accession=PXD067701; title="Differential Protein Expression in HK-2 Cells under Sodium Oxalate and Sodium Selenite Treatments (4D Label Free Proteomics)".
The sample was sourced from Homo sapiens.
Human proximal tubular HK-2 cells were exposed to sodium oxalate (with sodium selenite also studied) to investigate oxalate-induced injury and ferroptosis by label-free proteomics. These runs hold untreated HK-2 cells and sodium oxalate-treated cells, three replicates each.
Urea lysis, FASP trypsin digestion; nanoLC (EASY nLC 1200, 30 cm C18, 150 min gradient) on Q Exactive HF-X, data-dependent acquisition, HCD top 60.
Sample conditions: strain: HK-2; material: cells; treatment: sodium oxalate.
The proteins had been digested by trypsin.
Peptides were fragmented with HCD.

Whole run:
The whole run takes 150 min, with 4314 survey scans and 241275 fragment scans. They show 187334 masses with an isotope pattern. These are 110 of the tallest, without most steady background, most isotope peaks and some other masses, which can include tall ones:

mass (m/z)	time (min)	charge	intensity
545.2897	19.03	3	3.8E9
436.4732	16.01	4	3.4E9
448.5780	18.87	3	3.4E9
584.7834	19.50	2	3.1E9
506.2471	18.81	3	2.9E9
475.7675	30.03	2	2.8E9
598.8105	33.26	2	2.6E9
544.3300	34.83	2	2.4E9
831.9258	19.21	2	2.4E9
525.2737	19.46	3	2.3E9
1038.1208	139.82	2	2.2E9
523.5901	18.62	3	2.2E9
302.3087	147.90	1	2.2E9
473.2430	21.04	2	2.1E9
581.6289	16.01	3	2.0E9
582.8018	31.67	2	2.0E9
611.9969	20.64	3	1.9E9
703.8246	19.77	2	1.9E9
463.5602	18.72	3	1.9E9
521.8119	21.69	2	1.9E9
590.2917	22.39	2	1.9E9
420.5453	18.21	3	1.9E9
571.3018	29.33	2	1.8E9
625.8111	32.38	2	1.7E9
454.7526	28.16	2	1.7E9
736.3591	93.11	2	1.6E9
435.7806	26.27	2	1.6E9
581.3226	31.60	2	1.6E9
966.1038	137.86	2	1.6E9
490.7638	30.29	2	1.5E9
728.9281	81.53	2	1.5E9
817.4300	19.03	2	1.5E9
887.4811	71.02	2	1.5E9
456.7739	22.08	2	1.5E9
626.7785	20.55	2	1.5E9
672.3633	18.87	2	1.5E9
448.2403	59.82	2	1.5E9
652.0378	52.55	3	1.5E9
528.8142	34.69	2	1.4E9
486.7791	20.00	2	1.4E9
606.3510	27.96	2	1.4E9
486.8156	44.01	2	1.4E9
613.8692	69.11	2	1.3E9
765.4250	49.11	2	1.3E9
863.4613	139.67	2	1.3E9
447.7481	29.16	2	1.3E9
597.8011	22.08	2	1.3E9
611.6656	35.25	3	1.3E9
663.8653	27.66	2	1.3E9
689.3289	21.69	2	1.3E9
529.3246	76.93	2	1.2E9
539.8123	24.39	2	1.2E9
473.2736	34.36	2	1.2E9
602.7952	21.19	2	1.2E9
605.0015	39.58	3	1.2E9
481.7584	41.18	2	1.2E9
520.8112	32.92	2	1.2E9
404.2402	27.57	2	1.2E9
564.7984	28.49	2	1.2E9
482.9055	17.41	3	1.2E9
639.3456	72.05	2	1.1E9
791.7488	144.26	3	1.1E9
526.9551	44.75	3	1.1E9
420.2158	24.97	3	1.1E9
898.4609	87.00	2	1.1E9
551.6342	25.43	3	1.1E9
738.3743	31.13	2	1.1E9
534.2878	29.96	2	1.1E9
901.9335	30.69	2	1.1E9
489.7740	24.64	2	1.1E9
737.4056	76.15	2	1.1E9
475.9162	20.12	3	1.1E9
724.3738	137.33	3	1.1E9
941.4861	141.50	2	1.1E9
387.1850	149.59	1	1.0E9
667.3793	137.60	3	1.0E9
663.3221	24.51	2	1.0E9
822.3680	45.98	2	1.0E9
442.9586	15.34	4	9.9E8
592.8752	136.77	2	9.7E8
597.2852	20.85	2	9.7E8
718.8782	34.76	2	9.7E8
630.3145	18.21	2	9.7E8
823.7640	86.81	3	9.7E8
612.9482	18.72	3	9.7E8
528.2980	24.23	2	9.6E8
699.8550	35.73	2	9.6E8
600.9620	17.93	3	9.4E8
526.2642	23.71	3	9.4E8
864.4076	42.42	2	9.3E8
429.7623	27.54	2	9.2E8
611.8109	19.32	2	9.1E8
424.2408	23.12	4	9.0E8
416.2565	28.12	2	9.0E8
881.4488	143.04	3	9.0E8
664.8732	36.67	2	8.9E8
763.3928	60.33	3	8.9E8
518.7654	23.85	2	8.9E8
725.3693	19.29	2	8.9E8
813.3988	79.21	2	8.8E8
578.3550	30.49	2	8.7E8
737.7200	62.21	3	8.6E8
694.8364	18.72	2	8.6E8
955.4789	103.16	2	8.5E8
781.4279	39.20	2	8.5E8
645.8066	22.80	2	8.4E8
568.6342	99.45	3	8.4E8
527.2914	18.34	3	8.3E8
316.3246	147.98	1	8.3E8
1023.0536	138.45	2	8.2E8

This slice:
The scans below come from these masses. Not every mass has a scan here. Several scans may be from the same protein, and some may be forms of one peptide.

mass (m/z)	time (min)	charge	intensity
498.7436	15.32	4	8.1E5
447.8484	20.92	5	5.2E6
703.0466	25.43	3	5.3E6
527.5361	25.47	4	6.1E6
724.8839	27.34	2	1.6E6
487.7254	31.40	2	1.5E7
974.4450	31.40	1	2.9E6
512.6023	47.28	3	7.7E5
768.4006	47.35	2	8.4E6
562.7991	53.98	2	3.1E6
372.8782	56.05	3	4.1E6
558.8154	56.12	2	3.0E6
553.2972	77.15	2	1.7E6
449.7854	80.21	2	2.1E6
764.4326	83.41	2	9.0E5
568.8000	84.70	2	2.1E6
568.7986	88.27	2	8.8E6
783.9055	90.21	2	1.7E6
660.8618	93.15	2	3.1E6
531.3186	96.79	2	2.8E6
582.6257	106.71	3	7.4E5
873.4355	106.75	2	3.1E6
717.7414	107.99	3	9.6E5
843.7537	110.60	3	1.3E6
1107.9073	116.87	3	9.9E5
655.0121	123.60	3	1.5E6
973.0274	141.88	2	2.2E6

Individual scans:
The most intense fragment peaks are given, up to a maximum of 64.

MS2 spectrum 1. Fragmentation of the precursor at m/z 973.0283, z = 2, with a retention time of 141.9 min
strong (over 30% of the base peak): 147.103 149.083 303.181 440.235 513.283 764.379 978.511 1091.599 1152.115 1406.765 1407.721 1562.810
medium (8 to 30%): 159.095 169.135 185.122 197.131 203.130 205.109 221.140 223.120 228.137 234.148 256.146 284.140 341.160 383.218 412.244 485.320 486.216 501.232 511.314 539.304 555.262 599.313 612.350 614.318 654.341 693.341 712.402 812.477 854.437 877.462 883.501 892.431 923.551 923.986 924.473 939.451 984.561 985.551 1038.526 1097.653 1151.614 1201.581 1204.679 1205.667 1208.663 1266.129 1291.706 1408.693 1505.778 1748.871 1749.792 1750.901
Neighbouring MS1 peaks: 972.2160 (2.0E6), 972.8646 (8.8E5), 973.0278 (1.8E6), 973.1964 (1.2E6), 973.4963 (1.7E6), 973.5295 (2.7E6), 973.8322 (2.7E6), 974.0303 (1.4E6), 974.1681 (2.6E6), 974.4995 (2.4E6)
Interpreted peaks:
303.181,y2 +QR
693.341,y5 +FQD
764.379,y6 +A
877.462,y7 +L
978.511,y8 +T
1091.599,y9 +I
1204.679,y10 +L
1291.706,y11 +S
1406.765,y12 +D
1562.810,y14 +GV
197.131,b2 +VP
383.218,b3 +W
440.235,b4 +G
539.304,b5 +V
654.341,b6 +D
854.437,b8 +SL
169.135,a2
555.262,int(PWGVD)
159.095,W immonium
Suggested sequence: VPWGVDSLITLAFQDQR (prob. 0.99)
Source protein: Fascin (FSCN1, Q16658)

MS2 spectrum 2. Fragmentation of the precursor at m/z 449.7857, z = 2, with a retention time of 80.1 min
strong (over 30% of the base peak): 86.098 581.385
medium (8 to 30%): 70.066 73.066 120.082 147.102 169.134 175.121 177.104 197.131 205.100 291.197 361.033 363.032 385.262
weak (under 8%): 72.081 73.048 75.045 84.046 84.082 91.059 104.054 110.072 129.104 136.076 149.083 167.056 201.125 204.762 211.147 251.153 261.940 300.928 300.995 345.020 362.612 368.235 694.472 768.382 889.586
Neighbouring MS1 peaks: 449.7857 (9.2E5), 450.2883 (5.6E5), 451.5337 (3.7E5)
Interpreted peaks:
175.121,y1 +R
385.262,y3 +PL
581.385,y5 +PV
291.197,y5^2+
694.472,y6 +L
205.100,b2 +GF
368.235,y3-NH3
177.104,a2
169.134,int(PV-CO)
197.131,int(PV)
211.147,int(LP)
70.066,P immonium
72.081,V immonium
86.098,L/I immonium
120.082,F immonium
Suggested sequence: GFLPVPLR (prob. 0.95)
Source protein: Procollagen galactosyltransferase 1 (COLGALT1, Q8NBJ5)

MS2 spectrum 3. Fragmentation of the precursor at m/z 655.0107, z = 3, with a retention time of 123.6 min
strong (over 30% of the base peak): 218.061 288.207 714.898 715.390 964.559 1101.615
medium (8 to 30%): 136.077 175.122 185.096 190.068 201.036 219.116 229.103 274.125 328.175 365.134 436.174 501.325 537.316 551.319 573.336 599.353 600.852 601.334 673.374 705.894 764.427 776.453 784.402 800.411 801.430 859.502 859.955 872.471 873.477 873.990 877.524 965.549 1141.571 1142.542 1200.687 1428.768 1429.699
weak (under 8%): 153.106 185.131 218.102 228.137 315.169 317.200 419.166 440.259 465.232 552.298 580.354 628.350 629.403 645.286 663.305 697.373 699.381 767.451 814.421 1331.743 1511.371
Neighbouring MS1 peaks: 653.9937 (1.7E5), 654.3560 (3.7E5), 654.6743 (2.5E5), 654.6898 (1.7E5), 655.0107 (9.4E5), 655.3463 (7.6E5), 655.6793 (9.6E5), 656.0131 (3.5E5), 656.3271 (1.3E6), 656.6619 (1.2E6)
Interpreted peaks:
175.122,y1 +R
288.207,y2 +L
629.403,y5 +LID
877.524,y7 +TF
964.559,y8 +S
1101.615,y9 +H
551.319,y9^2+
1200.687,y10 +V
600.852,y10^2+
1331.743,y11 +M
1428.768,y12 +P
714.898,y12^2+
764.427,y13^2+ +V
873.477,y15^2+ +FA
218.061,b2 +GC[+57.0215]
365.134,b3 +F
436.174,b4 +A
859.502,y7-H2O
705.894,y12-H2O^2+
1429.699,b13-H2O
190.068,a2
219.116,int(FA)
229.103,int(PM)
328.175,int(VPM)
465.232,int(PMVH)
Suggested sequence: GC[+57.0215]FAVPMVHSTFLIDLR (prob. 0.99)
Source protein: Procollagen galactosyltransferase 1 (COLGALT1, Q8NBJ5)

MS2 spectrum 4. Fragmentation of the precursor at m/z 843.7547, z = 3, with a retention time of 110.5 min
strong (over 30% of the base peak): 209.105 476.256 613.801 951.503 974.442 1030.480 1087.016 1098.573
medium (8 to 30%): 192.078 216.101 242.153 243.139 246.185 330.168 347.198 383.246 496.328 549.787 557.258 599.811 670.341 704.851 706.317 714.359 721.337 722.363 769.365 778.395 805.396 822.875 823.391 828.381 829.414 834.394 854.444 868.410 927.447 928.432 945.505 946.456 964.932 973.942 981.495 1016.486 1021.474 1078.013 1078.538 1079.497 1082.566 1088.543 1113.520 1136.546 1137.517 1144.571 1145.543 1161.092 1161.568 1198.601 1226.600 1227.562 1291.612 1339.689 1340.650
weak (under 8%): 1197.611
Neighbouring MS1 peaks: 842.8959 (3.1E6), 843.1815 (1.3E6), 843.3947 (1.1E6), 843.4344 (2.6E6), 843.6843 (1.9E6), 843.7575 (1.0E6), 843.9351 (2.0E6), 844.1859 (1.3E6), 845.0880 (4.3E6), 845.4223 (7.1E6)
Interpreted peaks:
246.185,y2 +VK
946.456,y16^2+
209.105,b2 +AH
Suggested sequence: AHSTLQDEAESFMHVQLEVMVK (prob. 0.60)
Source protein: Procollagen galactosyltransferase 1 (COLGALT1, Q8NBJ5), if the peptide is right

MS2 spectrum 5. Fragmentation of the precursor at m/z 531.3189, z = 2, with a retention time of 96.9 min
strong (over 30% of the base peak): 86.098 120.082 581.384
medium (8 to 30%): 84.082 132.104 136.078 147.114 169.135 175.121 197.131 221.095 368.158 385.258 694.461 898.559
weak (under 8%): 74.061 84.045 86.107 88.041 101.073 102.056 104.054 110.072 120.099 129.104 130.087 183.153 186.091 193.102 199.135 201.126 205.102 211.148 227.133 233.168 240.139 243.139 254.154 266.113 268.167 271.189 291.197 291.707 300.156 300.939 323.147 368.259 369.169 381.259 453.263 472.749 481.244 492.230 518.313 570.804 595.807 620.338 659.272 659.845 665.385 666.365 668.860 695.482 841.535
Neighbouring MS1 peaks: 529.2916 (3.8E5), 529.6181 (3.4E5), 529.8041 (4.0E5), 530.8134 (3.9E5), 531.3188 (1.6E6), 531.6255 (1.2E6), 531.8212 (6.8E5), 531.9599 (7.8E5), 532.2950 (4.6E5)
Against scan 2, the neutral mass is about 163.07 Da heavier. The peaks in common include scan 2's y1, y3, y5, y5^2+ and y6. Shifted by that mass: scan 2's b2 to 368.158 (b3 here).
Interpreted peaks:
175.121,y1 +R
385.258,y3 +PL
581.384,y5 +PV
291.197,y5^2+
694.461,y6 +L
841.535,y7 +F
898.559,y8 +G
221.095,b2 +YG
368.158,b3 +F
481.244,b4 +L
193.102,a2
169.135,int(PV-CO)
197.131,int(PV)
211.148,int(LP)
86.098,L/I immonium
120.082,F immonium
136.078,Y immonium
Suggested sequence: YGFLPVPLR (prob. 0.99)
Source protein: Procollagen galactosyltransferase 1 (COLGALT1, Q8NBJ5)

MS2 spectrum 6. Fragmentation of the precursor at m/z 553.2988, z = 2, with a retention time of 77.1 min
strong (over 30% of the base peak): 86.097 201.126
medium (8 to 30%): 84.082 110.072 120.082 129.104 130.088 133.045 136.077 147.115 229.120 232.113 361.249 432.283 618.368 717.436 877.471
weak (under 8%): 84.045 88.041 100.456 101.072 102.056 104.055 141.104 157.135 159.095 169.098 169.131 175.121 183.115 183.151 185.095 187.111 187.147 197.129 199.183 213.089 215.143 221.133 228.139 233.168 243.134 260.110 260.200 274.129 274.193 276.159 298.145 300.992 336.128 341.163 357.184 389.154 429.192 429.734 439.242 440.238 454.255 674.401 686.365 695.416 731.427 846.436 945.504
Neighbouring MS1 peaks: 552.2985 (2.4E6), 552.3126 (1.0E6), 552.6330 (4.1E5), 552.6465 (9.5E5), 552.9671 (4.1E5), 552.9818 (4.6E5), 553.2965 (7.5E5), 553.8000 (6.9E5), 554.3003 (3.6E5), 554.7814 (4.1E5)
Interpreted peaks:
147.115,y1 +K
260.200,y2 +L
361.249,y3 +T
432.283,y4 +A
618.368,y5 +W
717.436,y6 +V
877.471,y7 +C[+57.0215]
439.242,y7^2+
229.120,b2 +DL
389.154,b3 +C[+57.0215]
129.104,y1-H2O
130.088,y1-NH3
88.041,a1
201.126,a2
187.147,int(TL-CO)
197.129,int(TL-H2O)
215.143,int(TL)
232.113,int(C[+57.0215]V-CO)
260.110,int(C[+57.0215]V)
84.082,K-NH3 immonium
86.097,L/I immonium
133.045,C(cam) immonium
159.095,W immonium
Suggested sequence: DLC[+57.0215]VWATLK (prob. 0.99)
Source protein: Bifunctional glutamate/proline--tRNA ligase (EPRS1, P07814)

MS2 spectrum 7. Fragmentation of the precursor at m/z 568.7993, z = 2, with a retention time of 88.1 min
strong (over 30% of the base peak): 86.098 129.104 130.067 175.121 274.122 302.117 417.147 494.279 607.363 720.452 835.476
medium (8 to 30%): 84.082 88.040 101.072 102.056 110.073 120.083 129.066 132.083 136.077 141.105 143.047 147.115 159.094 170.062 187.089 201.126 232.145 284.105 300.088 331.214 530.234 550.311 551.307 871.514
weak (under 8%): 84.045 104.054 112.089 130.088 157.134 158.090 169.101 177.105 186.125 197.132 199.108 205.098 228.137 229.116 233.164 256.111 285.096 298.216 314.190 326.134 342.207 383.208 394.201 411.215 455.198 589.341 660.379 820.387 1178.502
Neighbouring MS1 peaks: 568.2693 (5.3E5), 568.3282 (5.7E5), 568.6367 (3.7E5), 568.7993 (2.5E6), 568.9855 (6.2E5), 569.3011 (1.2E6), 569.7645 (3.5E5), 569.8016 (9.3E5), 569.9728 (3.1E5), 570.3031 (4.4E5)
Interpreted peaks:
175.121,y1 +R
232.145,y2 +G
331.214,y3 +V
494.279,y4 +Y
607.363,y5 +I
720.452,y6 +L
835.476,y7 +D
302.117,b2 +DW
417.147,b3 +D
530.234,b4 +L
314.190,y3-NH3
284.105,b2-H2O
88.040,a1
274.122,a2
342.207,int(DLI)
86.098,L/I immonium
112.089,R-NH3 immonium
136.077,Y immonium
159.094,W immonium
Suggested sequence: DWDLIYVGR (prob. 0.99)
Source protein: Procollagen galactosyltransferase 1 (COLGALT1, Q8NBJ5)

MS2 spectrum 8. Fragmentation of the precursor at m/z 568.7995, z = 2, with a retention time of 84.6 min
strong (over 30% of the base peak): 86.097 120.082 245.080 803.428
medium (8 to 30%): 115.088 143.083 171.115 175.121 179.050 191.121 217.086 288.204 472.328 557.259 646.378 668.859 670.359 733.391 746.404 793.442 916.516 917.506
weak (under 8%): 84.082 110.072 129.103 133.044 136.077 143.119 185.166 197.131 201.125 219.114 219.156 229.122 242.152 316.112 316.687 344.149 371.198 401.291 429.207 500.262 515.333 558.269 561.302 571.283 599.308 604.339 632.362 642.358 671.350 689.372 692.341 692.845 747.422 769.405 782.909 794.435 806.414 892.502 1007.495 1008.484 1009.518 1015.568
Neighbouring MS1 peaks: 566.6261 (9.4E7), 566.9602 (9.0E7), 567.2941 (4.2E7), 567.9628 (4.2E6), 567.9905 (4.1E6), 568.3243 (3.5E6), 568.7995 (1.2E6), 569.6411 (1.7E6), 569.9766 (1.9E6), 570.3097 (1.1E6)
Interpreted peaks:
175.121,y1 +R
288.204,y2 +L
515.333,y4 +IN
646.378,y5 +M
793.442,y6 +F
892.502,y7 +V
245.080,b2 +DE
344.149,b3 +V
217.086,a2
86.097,L/I immonium
120.082,F immonium
Suggested sequence: DEVFMINLR (prob. 0.98)
Source protein: Procollagen galactosyltransferase 1 (COLGALT1, Q8NBJ5)

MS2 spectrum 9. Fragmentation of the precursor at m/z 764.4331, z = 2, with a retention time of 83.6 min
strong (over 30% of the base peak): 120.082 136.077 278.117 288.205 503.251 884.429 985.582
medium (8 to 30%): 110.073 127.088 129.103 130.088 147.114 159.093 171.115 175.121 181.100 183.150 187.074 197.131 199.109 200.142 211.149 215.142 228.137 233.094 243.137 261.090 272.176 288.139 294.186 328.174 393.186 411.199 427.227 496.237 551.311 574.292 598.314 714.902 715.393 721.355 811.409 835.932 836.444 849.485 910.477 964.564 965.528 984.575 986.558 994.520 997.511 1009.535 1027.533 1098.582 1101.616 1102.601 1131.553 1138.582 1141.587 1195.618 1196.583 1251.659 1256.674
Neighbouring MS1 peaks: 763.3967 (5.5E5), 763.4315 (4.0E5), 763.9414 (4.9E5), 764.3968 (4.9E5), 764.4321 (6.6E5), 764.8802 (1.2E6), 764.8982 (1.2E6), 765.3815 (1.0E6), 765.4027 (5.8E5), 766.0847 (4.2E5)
Against scan 3, this peptide measures about 435.16 Da lighter. The peaks in common include scan 3's y1, y2, y8, y9, y9^2+ and y12^2+.
Interpreted peaks:
175.121,y1 +R
288.205,y2 +L
964.564,y8
1101.616,y9 +H
551.311,y9^2+
714.902,y12^2+ +PMV
197.131,b2 +VP
328.174,b3 +M
994.520,b9-H2O
110.073,H immonium
120.082,F immonium
Suggested sequence: VPMVHSTFLIDLR (prob. 0.99)
Source protein: Procollagen galactosyltransferase 1 (COLGALT1, Q8NBJ5) (or a close relative)

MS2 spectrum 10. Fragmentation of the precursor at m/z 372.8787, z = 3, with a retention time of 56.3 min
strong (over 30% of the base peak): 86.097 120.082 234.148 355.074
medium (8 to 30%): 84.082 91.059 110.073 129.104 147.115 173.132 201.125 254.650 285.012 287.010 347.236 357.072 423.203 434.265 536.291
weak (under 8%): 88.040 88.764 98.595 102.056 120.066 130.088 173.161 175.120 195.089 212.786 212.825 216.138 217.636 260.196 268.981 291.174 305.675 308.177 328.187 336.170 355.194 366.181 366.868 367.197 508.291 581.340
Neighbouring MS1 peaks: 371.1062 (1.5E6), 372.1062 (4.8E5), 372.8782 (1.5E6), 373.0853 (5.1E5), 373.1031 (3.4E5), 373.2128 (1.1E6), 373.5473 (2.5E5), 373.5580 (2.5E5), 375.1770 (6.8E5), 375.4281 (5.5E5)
Interpreted peaks:
147.115,y1 +K
234.148,y2 +S
347.236,y3 +L
434.265,y4 +S
217.636,y4^2+
581.340,y5 +F
291.174,y5^2+
366.181,b3 +DIH
423.203,b4 +G
536.291,b5 +L
129.104,y1-H2O
130.088,y1-NH3
216.138,y2-H2O
88.040,a1
201.125,a2
508.291,a5
366.868,precursor-H2O^3+
367.197,precursor-NH3^3+
195.089,int(HG)
308.177,int(IHG)
84.082,K-NH3 immonium
86.097,L/I immonium
110.073,H immonium
120.082,F immonium
Suggested sequence: DIHGLFSLSK (prob. 0.99)
Source protein: Eukaryotic translation initiation factor 3 subunit A (EIF3A, Q14152)

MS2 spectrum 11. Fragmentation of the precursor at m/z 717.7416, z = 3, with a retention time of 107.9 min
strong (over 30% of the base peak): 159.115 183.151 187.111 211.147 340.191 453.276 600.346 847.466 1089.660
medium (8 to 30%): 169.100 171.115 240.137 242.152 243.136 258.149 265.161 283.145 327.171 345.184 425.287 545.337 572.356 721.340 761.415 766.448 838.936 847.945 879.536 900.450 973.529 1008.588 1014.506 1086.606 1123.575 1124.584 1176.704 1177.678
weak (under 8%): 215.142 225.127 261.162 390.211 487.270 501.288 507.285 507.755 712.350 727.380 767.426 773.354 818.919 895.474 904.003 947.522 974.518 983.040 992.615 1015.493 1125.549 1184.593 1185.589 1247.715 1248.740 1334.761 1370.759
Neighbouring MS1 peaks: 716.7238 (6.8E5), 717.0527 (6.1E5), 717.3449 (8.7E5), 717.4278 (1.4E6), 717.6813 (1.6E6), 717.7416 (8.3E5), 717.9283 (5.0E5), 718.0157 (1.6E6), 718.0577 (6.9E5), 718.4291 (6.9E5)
Interpreted peaks:
1008.588,y9
847.466,y16^2+
904.003,y17^2+ +I
947.522,y18^2+ +S
983.040,y19^2+ +A
187.111,b2 +SV
258.149,b3 +A
345.184,b4 +S
1089.660,y10-H2O
1177.678,y11-NH3
838.936,y16-NH3^2+
974.518,y19-NH3^2+
169.100,b2-H2O
240.137,b3-H2O
327.171,b4-H2O
712.350,b8-H2O
159.115,a2
Suggested sequence: SVASIGNTLNSVHLAVEALQK (prob. 0.90)
Source protein: EF-hand calcium-binding domain-containing protein 14 (EFCAB14, O75071)

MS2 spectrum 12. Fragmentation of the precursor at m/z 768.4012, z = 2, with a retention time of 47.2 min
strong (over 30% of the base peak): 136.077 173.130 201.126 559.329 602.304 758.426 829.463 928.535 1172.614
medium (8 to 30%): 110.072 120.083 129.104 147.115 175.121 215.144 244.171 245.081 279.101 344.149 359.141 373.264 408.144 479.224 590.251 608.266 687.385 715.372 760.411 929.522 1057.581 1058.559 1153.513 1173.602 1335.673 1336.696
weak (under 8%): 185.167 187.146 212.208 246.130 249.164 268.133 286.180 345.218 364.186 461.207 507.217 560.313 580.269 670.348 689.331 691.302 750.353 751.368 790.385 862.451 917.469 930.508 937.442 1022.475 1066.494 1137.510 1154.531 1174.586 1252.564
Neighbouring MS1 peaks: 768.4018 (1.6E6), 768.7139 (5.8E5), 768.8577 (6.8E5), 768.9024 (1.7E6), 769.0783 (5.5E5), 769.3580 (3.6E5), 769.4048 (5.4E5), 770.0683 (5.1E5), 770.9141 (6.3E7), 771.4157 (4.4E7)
Interpreted peaks:
175.121,y1 +R
373.264,y3 +VV
559.329,y5 +GE
687.385,y6 +Q
758.426,y7 +A
829.463,y8 +A
928.535,y9 +V
1057.581,y10 +E
1172.614,y11 +D
1335.673,y12 +Y
201.126,b2 +SL
479.224,b4 +YD
608.266,b5 +E
461.207,b4-H2O
590.251,b5-H2O
689.331,b6-H2O
173.130,a2
580.269,a5
245.081,int(DE)
279.101,int(YD)
344.149,int(DEV)
408.144,int(YDE)
507.217,int(YDEV)
136.077,Y immonium
Suggested sequence: SLYDEVAAQGEVVR (prob. 0.99)
Source protein: Bifunctional glutamate/proline--tRNA ligase (EPRS1, P07814)

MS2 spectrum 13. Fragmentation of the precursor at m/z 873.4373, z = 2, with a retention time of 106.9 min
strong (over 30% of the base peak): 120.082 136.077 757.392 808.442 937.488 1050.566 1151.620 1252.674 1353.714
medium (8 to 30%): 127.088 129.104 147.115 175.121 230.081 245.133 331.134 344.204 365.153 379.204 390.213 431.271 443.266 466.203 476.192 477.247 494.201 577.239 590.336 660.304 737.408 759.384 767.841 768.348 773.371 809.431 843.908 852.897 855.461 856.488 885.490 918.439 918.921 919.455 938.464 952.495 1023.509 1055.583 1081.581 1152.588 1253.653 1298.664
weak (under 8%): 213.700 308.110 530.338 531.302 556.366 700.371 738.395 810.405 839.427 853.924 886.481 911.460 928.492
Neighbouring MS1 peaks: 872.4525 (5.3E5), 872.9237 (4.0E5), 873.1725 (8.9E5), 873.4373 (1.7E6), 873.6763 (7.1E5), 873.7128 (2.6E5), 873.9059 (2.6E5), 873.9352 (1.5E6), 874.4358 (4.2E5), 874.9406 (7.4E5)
Interpreted peaks:
175.121,y1 +R
390.213,y4 +ASG
477.247,y5 +S
590.336,y6 +I
737.408,y7 +F
808.442,y8 +A
937.488,y9 +E
1050.566,y10 +I
1151.620,y11 +T
1252.674,y12 +T
1353.714,y13 +T
230.081,b3 +GGD
494.201,b5 +YT
476.192,b5-H2O
577.239,b6-H2O
466.203,a5
120.082,F immonium
136.077,Y immonium
Suggested sequence: GGDYTTTIEAFISASGR (prob. 0.99)
Source protein: Bifunctional glutamate/proline--tRNA ligase (EPRS1, P07814)

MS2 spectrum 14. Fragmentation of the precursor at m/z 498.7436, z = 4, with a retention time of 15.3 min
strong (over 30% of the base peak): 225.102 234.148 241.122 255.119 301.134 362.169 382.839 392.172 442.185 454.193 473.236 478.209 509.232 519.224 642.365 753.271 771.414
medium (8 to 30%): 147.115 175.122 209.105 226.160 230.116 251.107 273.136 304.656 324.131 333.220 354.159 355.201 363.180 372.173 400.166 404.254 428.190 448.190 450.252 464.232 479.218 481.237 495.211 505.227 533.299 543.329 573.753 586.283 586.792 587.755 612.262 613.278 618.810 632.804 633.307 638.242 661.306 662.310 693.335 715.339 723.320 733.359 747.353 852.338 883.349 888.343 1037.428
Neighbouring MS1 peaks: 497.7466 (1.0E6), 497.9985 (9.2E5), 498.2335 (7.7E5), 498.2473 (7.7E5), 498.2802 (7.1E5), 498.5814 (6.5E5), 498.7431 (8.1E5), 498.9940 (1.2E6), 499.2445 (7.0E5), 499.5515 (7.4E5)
Interpreted peaks:
147.115,y1 +K
234.148,y2 +S
333.220,y3 +V
404.254,y4 +A
533.299,y5 +E
693.335,y6 +C[+57.0215]
225.102,b2 +SH
747.353,b7
473.236,b9^2+ +PT
586.283,b11^2+ +PE
392.172,b4-H2O
464.232,b9-H2O^2+
Suggested sequence: SHNASLHPTPEQC[+57.0215]EAVSK (prob. 0.99)
Source protein: E3 ubiquitin-protein ligase RNF213 (RNF213, Q63HN8)

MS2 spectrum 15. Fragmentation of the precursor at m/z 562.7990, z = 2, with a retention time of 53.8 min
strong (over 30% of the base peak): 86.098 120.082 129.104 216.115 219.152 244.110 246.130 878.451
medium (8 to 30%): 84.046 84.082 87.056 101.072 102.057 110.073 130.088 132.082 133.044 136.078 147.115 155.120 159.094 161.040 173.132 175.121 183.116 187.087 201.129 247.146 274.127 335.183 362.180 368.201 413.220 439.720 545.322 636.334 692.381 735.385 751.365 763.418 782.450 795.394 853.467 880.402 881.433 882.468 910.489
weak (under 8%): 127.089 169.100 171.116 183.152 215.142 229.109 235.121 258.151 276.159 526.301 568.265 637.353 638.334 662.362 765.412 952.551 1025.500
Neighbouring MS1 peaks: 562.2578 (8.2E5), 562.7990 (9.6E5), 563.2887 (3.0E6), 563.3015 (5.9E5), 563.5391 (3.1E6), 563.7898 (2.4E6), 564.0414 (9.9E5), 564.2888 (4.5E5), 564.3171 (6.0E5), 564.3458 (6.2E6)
Interpreted peaks:
175.121,y1 +R
692.381,y5
763.418,y6 +A
878.451,y7 +D
439.720,y7^2+
247.146,b2 +FV
362.180,b3 +D
219.152,a2
84.046,E-H2O immonium
86.098,L/I immonium
101.072,Q immonium
102.057,E immonium
120.082,F immonium
Suggested sequence: FVDAFQLER (prob. 0.55)
Source protein: Eukaryotic translation initiation factor 3 subunit A (EIF3A, Q14152), if the peptide is right

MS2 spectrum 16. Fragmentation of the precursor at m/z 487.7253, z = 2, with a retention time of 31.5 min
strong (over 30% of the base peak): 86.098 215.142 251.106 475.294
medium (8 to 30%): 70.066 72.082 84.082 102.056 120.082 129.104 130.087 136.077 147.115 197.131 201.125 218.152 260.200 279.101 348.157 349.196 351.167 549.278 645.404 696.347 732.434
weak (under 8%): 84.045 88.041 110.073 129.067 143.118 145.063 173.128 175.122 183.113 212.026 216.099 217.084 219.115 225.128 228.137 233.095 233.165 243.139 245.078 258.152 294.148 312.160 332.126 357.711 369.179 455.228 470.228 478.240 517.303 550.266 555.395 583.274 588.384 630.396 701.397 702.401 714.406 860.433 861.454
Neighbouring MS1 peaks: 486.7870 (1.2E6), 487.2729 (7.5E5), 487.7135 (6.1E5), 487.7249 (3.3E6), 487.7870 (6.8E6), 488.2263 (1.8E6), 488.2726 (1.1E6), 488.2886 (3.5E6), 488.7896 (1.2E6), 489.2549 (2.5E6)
Interpreted peaks:
147.115,y1 +K
218.152,y2 +A
349.196,y3 +M
478.240,y4 +E
549.278,y5 +A
696.347,y6 +F
279.101,b2 +DY
129.104,y1-H2O
130.087,y1-NH3
201.125,y2-NH3
88.041,a1
251.106,a2
84.045,E-H2O immonium
84.082,K-NH3 immonium
102.056,E immonium
120.082,F immonium
136.077,Y immonium
Suggested sequence: DYFAEMAK (prob. 0.99)
Source protein: Probable rRNA-processing protein EBP2 (EBNA1BP2, Q99848)

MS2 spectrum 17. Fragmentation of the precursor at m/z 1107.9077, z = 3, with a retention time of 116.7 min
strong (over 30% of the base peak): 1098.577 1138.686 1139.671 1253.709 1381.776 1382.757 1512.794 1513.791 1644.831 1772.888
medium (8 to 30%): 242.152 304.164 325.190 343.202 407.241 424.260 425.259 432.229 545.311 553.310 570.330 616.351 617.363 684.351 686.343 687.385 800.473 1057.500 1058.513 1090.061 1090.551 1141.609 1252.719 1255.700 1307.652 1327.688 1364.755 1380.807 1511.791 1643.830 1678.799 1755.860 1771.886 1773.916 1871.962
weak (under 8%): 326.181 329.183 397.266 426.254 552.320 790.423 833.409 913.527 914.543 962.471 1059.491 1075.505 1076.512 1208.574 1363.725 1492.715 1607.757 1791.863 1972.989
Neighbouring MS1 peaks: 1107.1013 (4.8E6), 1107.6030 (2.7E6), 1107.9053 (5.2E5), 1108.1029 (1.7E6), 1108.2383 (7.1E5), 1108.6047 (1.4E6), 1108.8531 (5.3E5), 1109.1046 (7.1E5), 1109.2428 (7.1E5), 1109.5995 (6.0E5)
Interpreted peaks:
1208.574,y10
Suggested sequence: VILEDVAMLHIKPDQFTYTSDHFETIMK (prob. 0.60)
Source protein: Bifunctional glutamate/proline--tRNA ligase (EPRS1, P07814), if the peptide is right

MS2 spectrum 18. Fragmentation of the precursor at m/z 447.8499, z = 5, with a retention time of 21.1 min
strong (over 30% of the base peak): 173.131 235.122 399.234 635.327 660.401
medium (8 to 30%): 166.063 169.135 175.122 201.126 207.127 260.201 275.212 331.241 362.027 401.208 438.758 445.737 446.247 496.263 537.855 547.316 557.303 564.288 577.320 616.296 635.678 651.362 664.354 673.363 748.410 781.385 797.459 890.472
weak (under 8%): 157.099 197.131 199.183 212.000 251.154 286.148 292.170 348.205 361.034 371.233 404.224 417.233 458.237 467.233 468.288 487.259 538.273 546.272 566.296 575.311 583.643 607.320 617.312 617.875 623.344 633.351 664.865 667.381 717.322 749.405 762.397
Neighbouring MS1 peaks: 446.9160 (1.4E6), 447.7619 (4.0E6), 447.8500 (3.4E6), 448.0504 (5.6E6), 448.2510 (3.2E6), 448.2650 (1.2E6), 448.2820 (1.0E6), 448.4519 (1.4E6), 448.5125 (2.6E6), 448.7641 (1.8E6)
Interpreted peaks:
275.212,y2 +KK
633.351,y5 +DKD
417.233,y7^2+ +AE
890.472,y8 +G
445.737,y8^2+
496.263,y9^2+ +T
201.126,b2 +SL
371.233,b4 +IG
762.397,b7 +VEY
673.363,b13^2+
251.154,y4-NH3^2+
487.259,y9-H2O^2+
566.296,y11-H2O^2+
664.354,b13-H2O^2+
664.865,b13-NH3^2+
173.131,a2
Suggested sequence: SLIGVEYKPVSATGAEDKDKK (prob. 0.90)
Source protein: Bifunctional glutamate/proline--tRNA ligase (EPRS1, P07814)

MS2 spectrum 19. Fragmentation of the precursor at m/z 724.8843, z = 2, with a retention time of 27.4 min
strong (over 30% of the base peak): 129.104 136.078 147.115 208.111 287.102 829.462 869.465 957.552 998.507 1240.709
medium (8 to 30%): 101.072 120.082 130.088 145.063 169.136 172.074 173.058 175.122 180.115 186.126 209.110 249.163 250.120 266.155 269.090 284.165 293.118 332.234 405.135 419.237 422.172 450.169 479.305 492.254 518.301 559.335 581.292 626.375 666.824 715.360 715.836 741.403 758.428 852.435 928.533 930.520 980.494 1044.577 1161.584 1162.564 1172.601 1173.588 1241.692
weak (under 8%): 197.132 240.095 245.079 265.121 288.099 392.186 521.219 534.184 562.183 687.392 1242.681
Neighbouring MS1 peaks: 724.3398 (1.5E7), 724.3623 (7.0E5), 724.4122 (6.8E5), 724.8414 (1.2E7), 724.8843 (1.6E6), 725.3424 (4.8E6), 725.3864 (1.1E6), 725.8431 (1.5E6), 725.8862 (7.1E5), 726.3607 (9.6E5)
Against scan 12, this peptide measures about 87.03 Da lighter. Recurring here: scan 12's y1, y5, y6, y7, y8, y9 and y11. Moved by the same mass: scan 12's b4 to 392.186 (b3 here), b5 to 521.219 (b4 here).
Interpreted peaks:
175.122,y1 +R
559.335,y5
687.392,y6 +Q
758.428,y7 +A
829.462,y8 +A
928.533,y9 +V
1172.601,y11 +DE
392.186,b3 +LYD
521.219,b4 +E
741.403,y7-NH3
249.163,a2
101.072,Q immonium
136.078,Y immonium
Suggested sequence: LYDEVAAQGEVVR (prob. 0.90)
Source protein: Bifunctional glutamate/proline--tRNA ligase (EPRS1, P07814)

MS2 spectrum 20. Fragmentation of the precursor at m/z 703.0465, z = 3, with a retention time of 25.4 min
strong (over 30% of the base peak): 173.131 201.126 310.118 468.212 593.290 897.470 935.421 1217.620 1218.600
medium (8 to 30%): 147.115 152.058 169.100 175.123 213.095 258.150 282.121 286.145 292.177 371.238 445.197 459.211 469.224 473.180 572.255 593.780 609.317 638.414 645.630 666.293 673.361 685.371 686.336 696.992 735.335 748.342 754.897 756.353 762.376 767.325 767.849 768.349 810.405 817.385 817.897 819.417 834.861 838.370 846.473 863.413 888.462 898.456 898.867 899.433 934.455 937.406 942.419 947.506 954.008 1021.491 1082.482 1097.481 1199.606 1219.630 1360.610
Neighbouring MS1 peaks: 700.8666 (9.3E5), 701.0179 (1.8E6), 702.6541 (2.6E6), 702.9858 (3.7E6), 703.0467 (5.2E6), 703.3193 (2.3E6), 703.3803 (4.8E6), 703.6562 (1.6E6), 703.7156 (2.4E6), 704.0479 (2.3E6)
Against scan 18, the neutral mass is about 128.10 Da lighter. Shared peaks include that scan's b2 and b4. Shifted by that mass: scan 18's y2 to 147.115 (y1 here), y8 to 762.376 (y7 here).
Interpreted peaks:
147.115,y1 +K
762.376,y7
863.413,y8 +T
934.455,y9 +A
1021.491,y10 +S
1217.620,y12 +PV
609.317,y12^2+
673.361,y13^2+ +K
754.897,y14^2+ +Y
819.417,y15^2+ +E
897.470,y17^2+ +GV
954.008,y18^2+ +I
201.126,b2 +SL
371.238,b4 +IG
459.211,y9-NH3^2+
1199.606,y12-H2O
810.405,y15-H2O^2+
888.462,y17-H2O^2+
173.131,a2
258.150,int(VSA)
286.145,int(GVE)
Suggested sequence: SLIGVEYKPVSATGAEDKDK (prob. 0.90)
Source protein: Bifunctional glutamate/proline--tRNA ligase (EPRS1, P07814)
Further peaks fit a co-eluting peptide: ALGPAGC[+57.0215]EADASAPATC[+57.0215]AEMR, charge 3, m/z 702.65; its peaks: y1 175.123, y6 767.325, y7 838.370, y8 935.421, b10 942.419

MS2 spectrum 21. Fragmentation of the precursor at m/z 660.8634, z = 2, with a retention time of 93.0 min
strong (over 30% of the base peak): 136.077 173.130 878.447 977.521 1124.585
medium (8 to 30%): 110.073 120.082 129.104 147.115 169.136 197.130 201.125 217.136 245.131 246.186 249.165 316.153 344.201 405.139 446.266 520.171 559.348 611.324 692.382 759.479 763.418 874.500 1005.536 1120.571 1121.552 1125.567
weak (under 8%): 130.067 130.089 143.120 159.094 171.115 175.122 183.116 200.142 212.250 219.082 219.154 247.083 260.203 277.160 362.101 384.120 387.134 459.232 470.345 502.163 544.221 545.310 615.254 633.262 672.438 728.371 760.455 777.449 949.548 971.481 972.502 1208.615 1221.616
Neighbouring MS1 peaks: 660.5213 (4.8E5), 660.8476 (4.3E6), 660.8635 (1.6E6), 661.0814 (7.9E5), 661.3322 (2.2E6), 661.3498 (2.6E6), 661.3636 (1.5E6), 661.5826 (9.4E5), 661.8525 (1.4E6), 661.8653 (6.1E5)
Interpreted peaks:
175.122,y1 +R
545.310,y4 +QLE
692.382,y5 +F
763.418,y6 +A
878.447,y7 +D
977.521,y8 +V
1124.585,y9 +F
611.324,y10^2+ +P
197.130,b2 +VP
344.201,b3 +F
169.136,a2
459.232,int(PFVD)
120.082,F immonium
Suggested sequence: VPFVDAFQLER (prob. 0.99)
Source protein: Eukaryotic translation initiation factor 3 subunit A (EIF3A, Q14152)

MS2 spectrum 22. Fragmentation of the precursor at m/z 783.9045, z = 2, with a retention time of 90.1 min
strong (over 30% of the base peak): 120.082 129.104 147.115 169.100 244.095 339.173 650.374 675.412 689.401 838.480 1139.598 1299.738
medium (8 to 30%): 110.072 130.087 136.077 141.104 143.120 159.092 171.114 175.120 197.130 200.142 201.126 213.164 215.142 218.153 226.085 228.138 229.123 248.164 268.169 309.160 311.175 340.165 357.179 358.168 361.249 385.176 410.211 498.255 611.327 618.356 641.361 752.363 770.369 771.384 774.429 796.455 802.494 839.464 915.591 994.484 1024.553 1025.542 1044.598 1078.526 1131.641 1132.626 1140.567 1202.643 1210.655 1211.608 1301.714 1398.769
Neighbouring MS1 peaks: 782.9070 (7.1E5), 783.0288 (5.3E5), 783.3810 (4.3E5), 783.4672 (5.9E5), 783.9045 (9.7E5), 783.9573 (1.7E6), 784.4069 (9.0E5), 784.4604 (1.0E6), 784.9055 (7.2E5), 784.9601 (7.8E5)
Interpreted peaks:
147.115,y1 +K
248.164,y2 +T
361.249,y3 +I
675.412,y6 +SQV
838.480,y7 +Y
1024.553,y8 +W
1139.598,y9 +D
244.095,b2 +EN
357.179,b3 +L
129.104,y1-H2O
130.087,y1-NH3
226.085,b2-H2O
339.173,b3-H2O
410.211,b4-H2O
136.077,Y immonium
159.092,W immonium
Suggested sequence: ENLADWYSQVITK (prob. 0.99)
Source protein: Bifunctional glutamate/proline--tRNA ligase (EPRS1, P07814)

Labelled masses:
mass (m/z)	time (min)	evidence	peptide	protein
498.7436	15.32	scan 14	SHNASLHPTPEQC[+57.0215]EAVSK	RNF213
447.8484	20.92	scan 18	SLIGVEYKPVSATGAEDKDKK	EPRS1
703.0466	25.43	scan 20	SLIGVEYKPVSATGAEDKDK	EPRS1
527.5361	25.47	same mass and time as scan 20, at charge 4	SLIGVEYKPVSATGAEDKDK	EPRS1
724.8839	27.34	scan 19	LYDEVAAQGEVVR	EPRS1
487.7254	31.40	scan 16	DYFAEMAK	EBNA1BP2
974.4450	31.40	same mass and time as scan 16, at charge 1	DYFAEMAK	EBNA1BP2
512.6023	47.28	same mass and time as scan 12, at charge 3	SLYDEVAAQGEVVR	EPRS1
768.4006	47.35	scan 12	SLYDEVAAQGEVVR	EPRS1
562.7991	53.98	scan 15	FVDAFQLER (uncertain)	EIF3A, if the peptide is right
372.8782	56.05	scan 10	DIHGLFSLSK	EIF3A
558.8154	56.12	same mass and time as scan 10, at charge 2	DIHGLFSLSK	EIF3A
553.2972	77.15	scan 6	DLC[+57.0215]VWATLK	EPRS1
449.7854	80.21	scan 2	GFLPVPLR	COLGALT1
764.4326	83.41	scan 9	VPMVHSTFLIDLR	COLGALT1 (or a close relative)
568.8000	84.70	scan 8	DEVFMINLR	COLGALT1
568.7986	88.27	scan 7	DWDLIYVGR	COLGALT1
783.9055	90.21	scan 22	ENLADWYSQVITK	EPRS1
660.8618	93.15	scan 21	VPFVDAFQLER	EIF3A
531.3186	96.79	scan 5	YGFLPVPLR	COLGALT1
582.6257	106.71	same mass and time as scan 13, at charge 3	GGDYTTTIEAFISASGR	EPRS1
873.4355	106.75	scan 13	GGDYTTTIEAFISASGR	EPRS1
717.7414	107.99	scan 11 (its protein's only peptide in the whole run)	SVASIGNTLNSVHLAVEALQK	EFCAB14 (rests on one peptide)
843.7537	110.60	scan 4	AHSTLQDEAESFMHVQLEVMVK (uncertain)	COLGALT1, if the peptide is right
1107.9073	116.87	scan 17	VILEDVAMLHIKPDQFTYTSDHFETIMK (uncertain)	EPRS1, if the peptide is right
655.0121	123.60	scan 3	GC[+57.0215]FAVPMVHSTFLIDLR	COLGALT1
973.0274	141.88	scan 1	VPWGVDSLITLAFQDQR	FSCN1

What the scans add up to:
- Scans 2, 3, 5, 7, 8 and 9: 6 peptides of Procollagen galactosyltransferase 1 (COLGALT1, Q8NBJ5). These scans cover residues 227-243, 288-296, 341-349 and 461-469 of its 622 residues. 1 of the peptides could also come from a close relative. Scan 4 may belong here too.
- Scans 6, 12, 13, 18, 19, 20 and 22: 7 peptides of Bifunctional glutamate/proline--tRNA ligase (EPRS1, P07814). These scans cover residues 121-129, 825-838, 944-964, 1022-1034 and 1218-1234 of its 1512 residues. Scan 17 may belong here too.
- Scans 10 and 21: 2 peptides of Eukaryotic translation initiation factor 3 subunit A (EIF3A, Q14152). These scans cover residues 255-264 and 459-469 of its 1382 residues. Scan 15 may belong here too.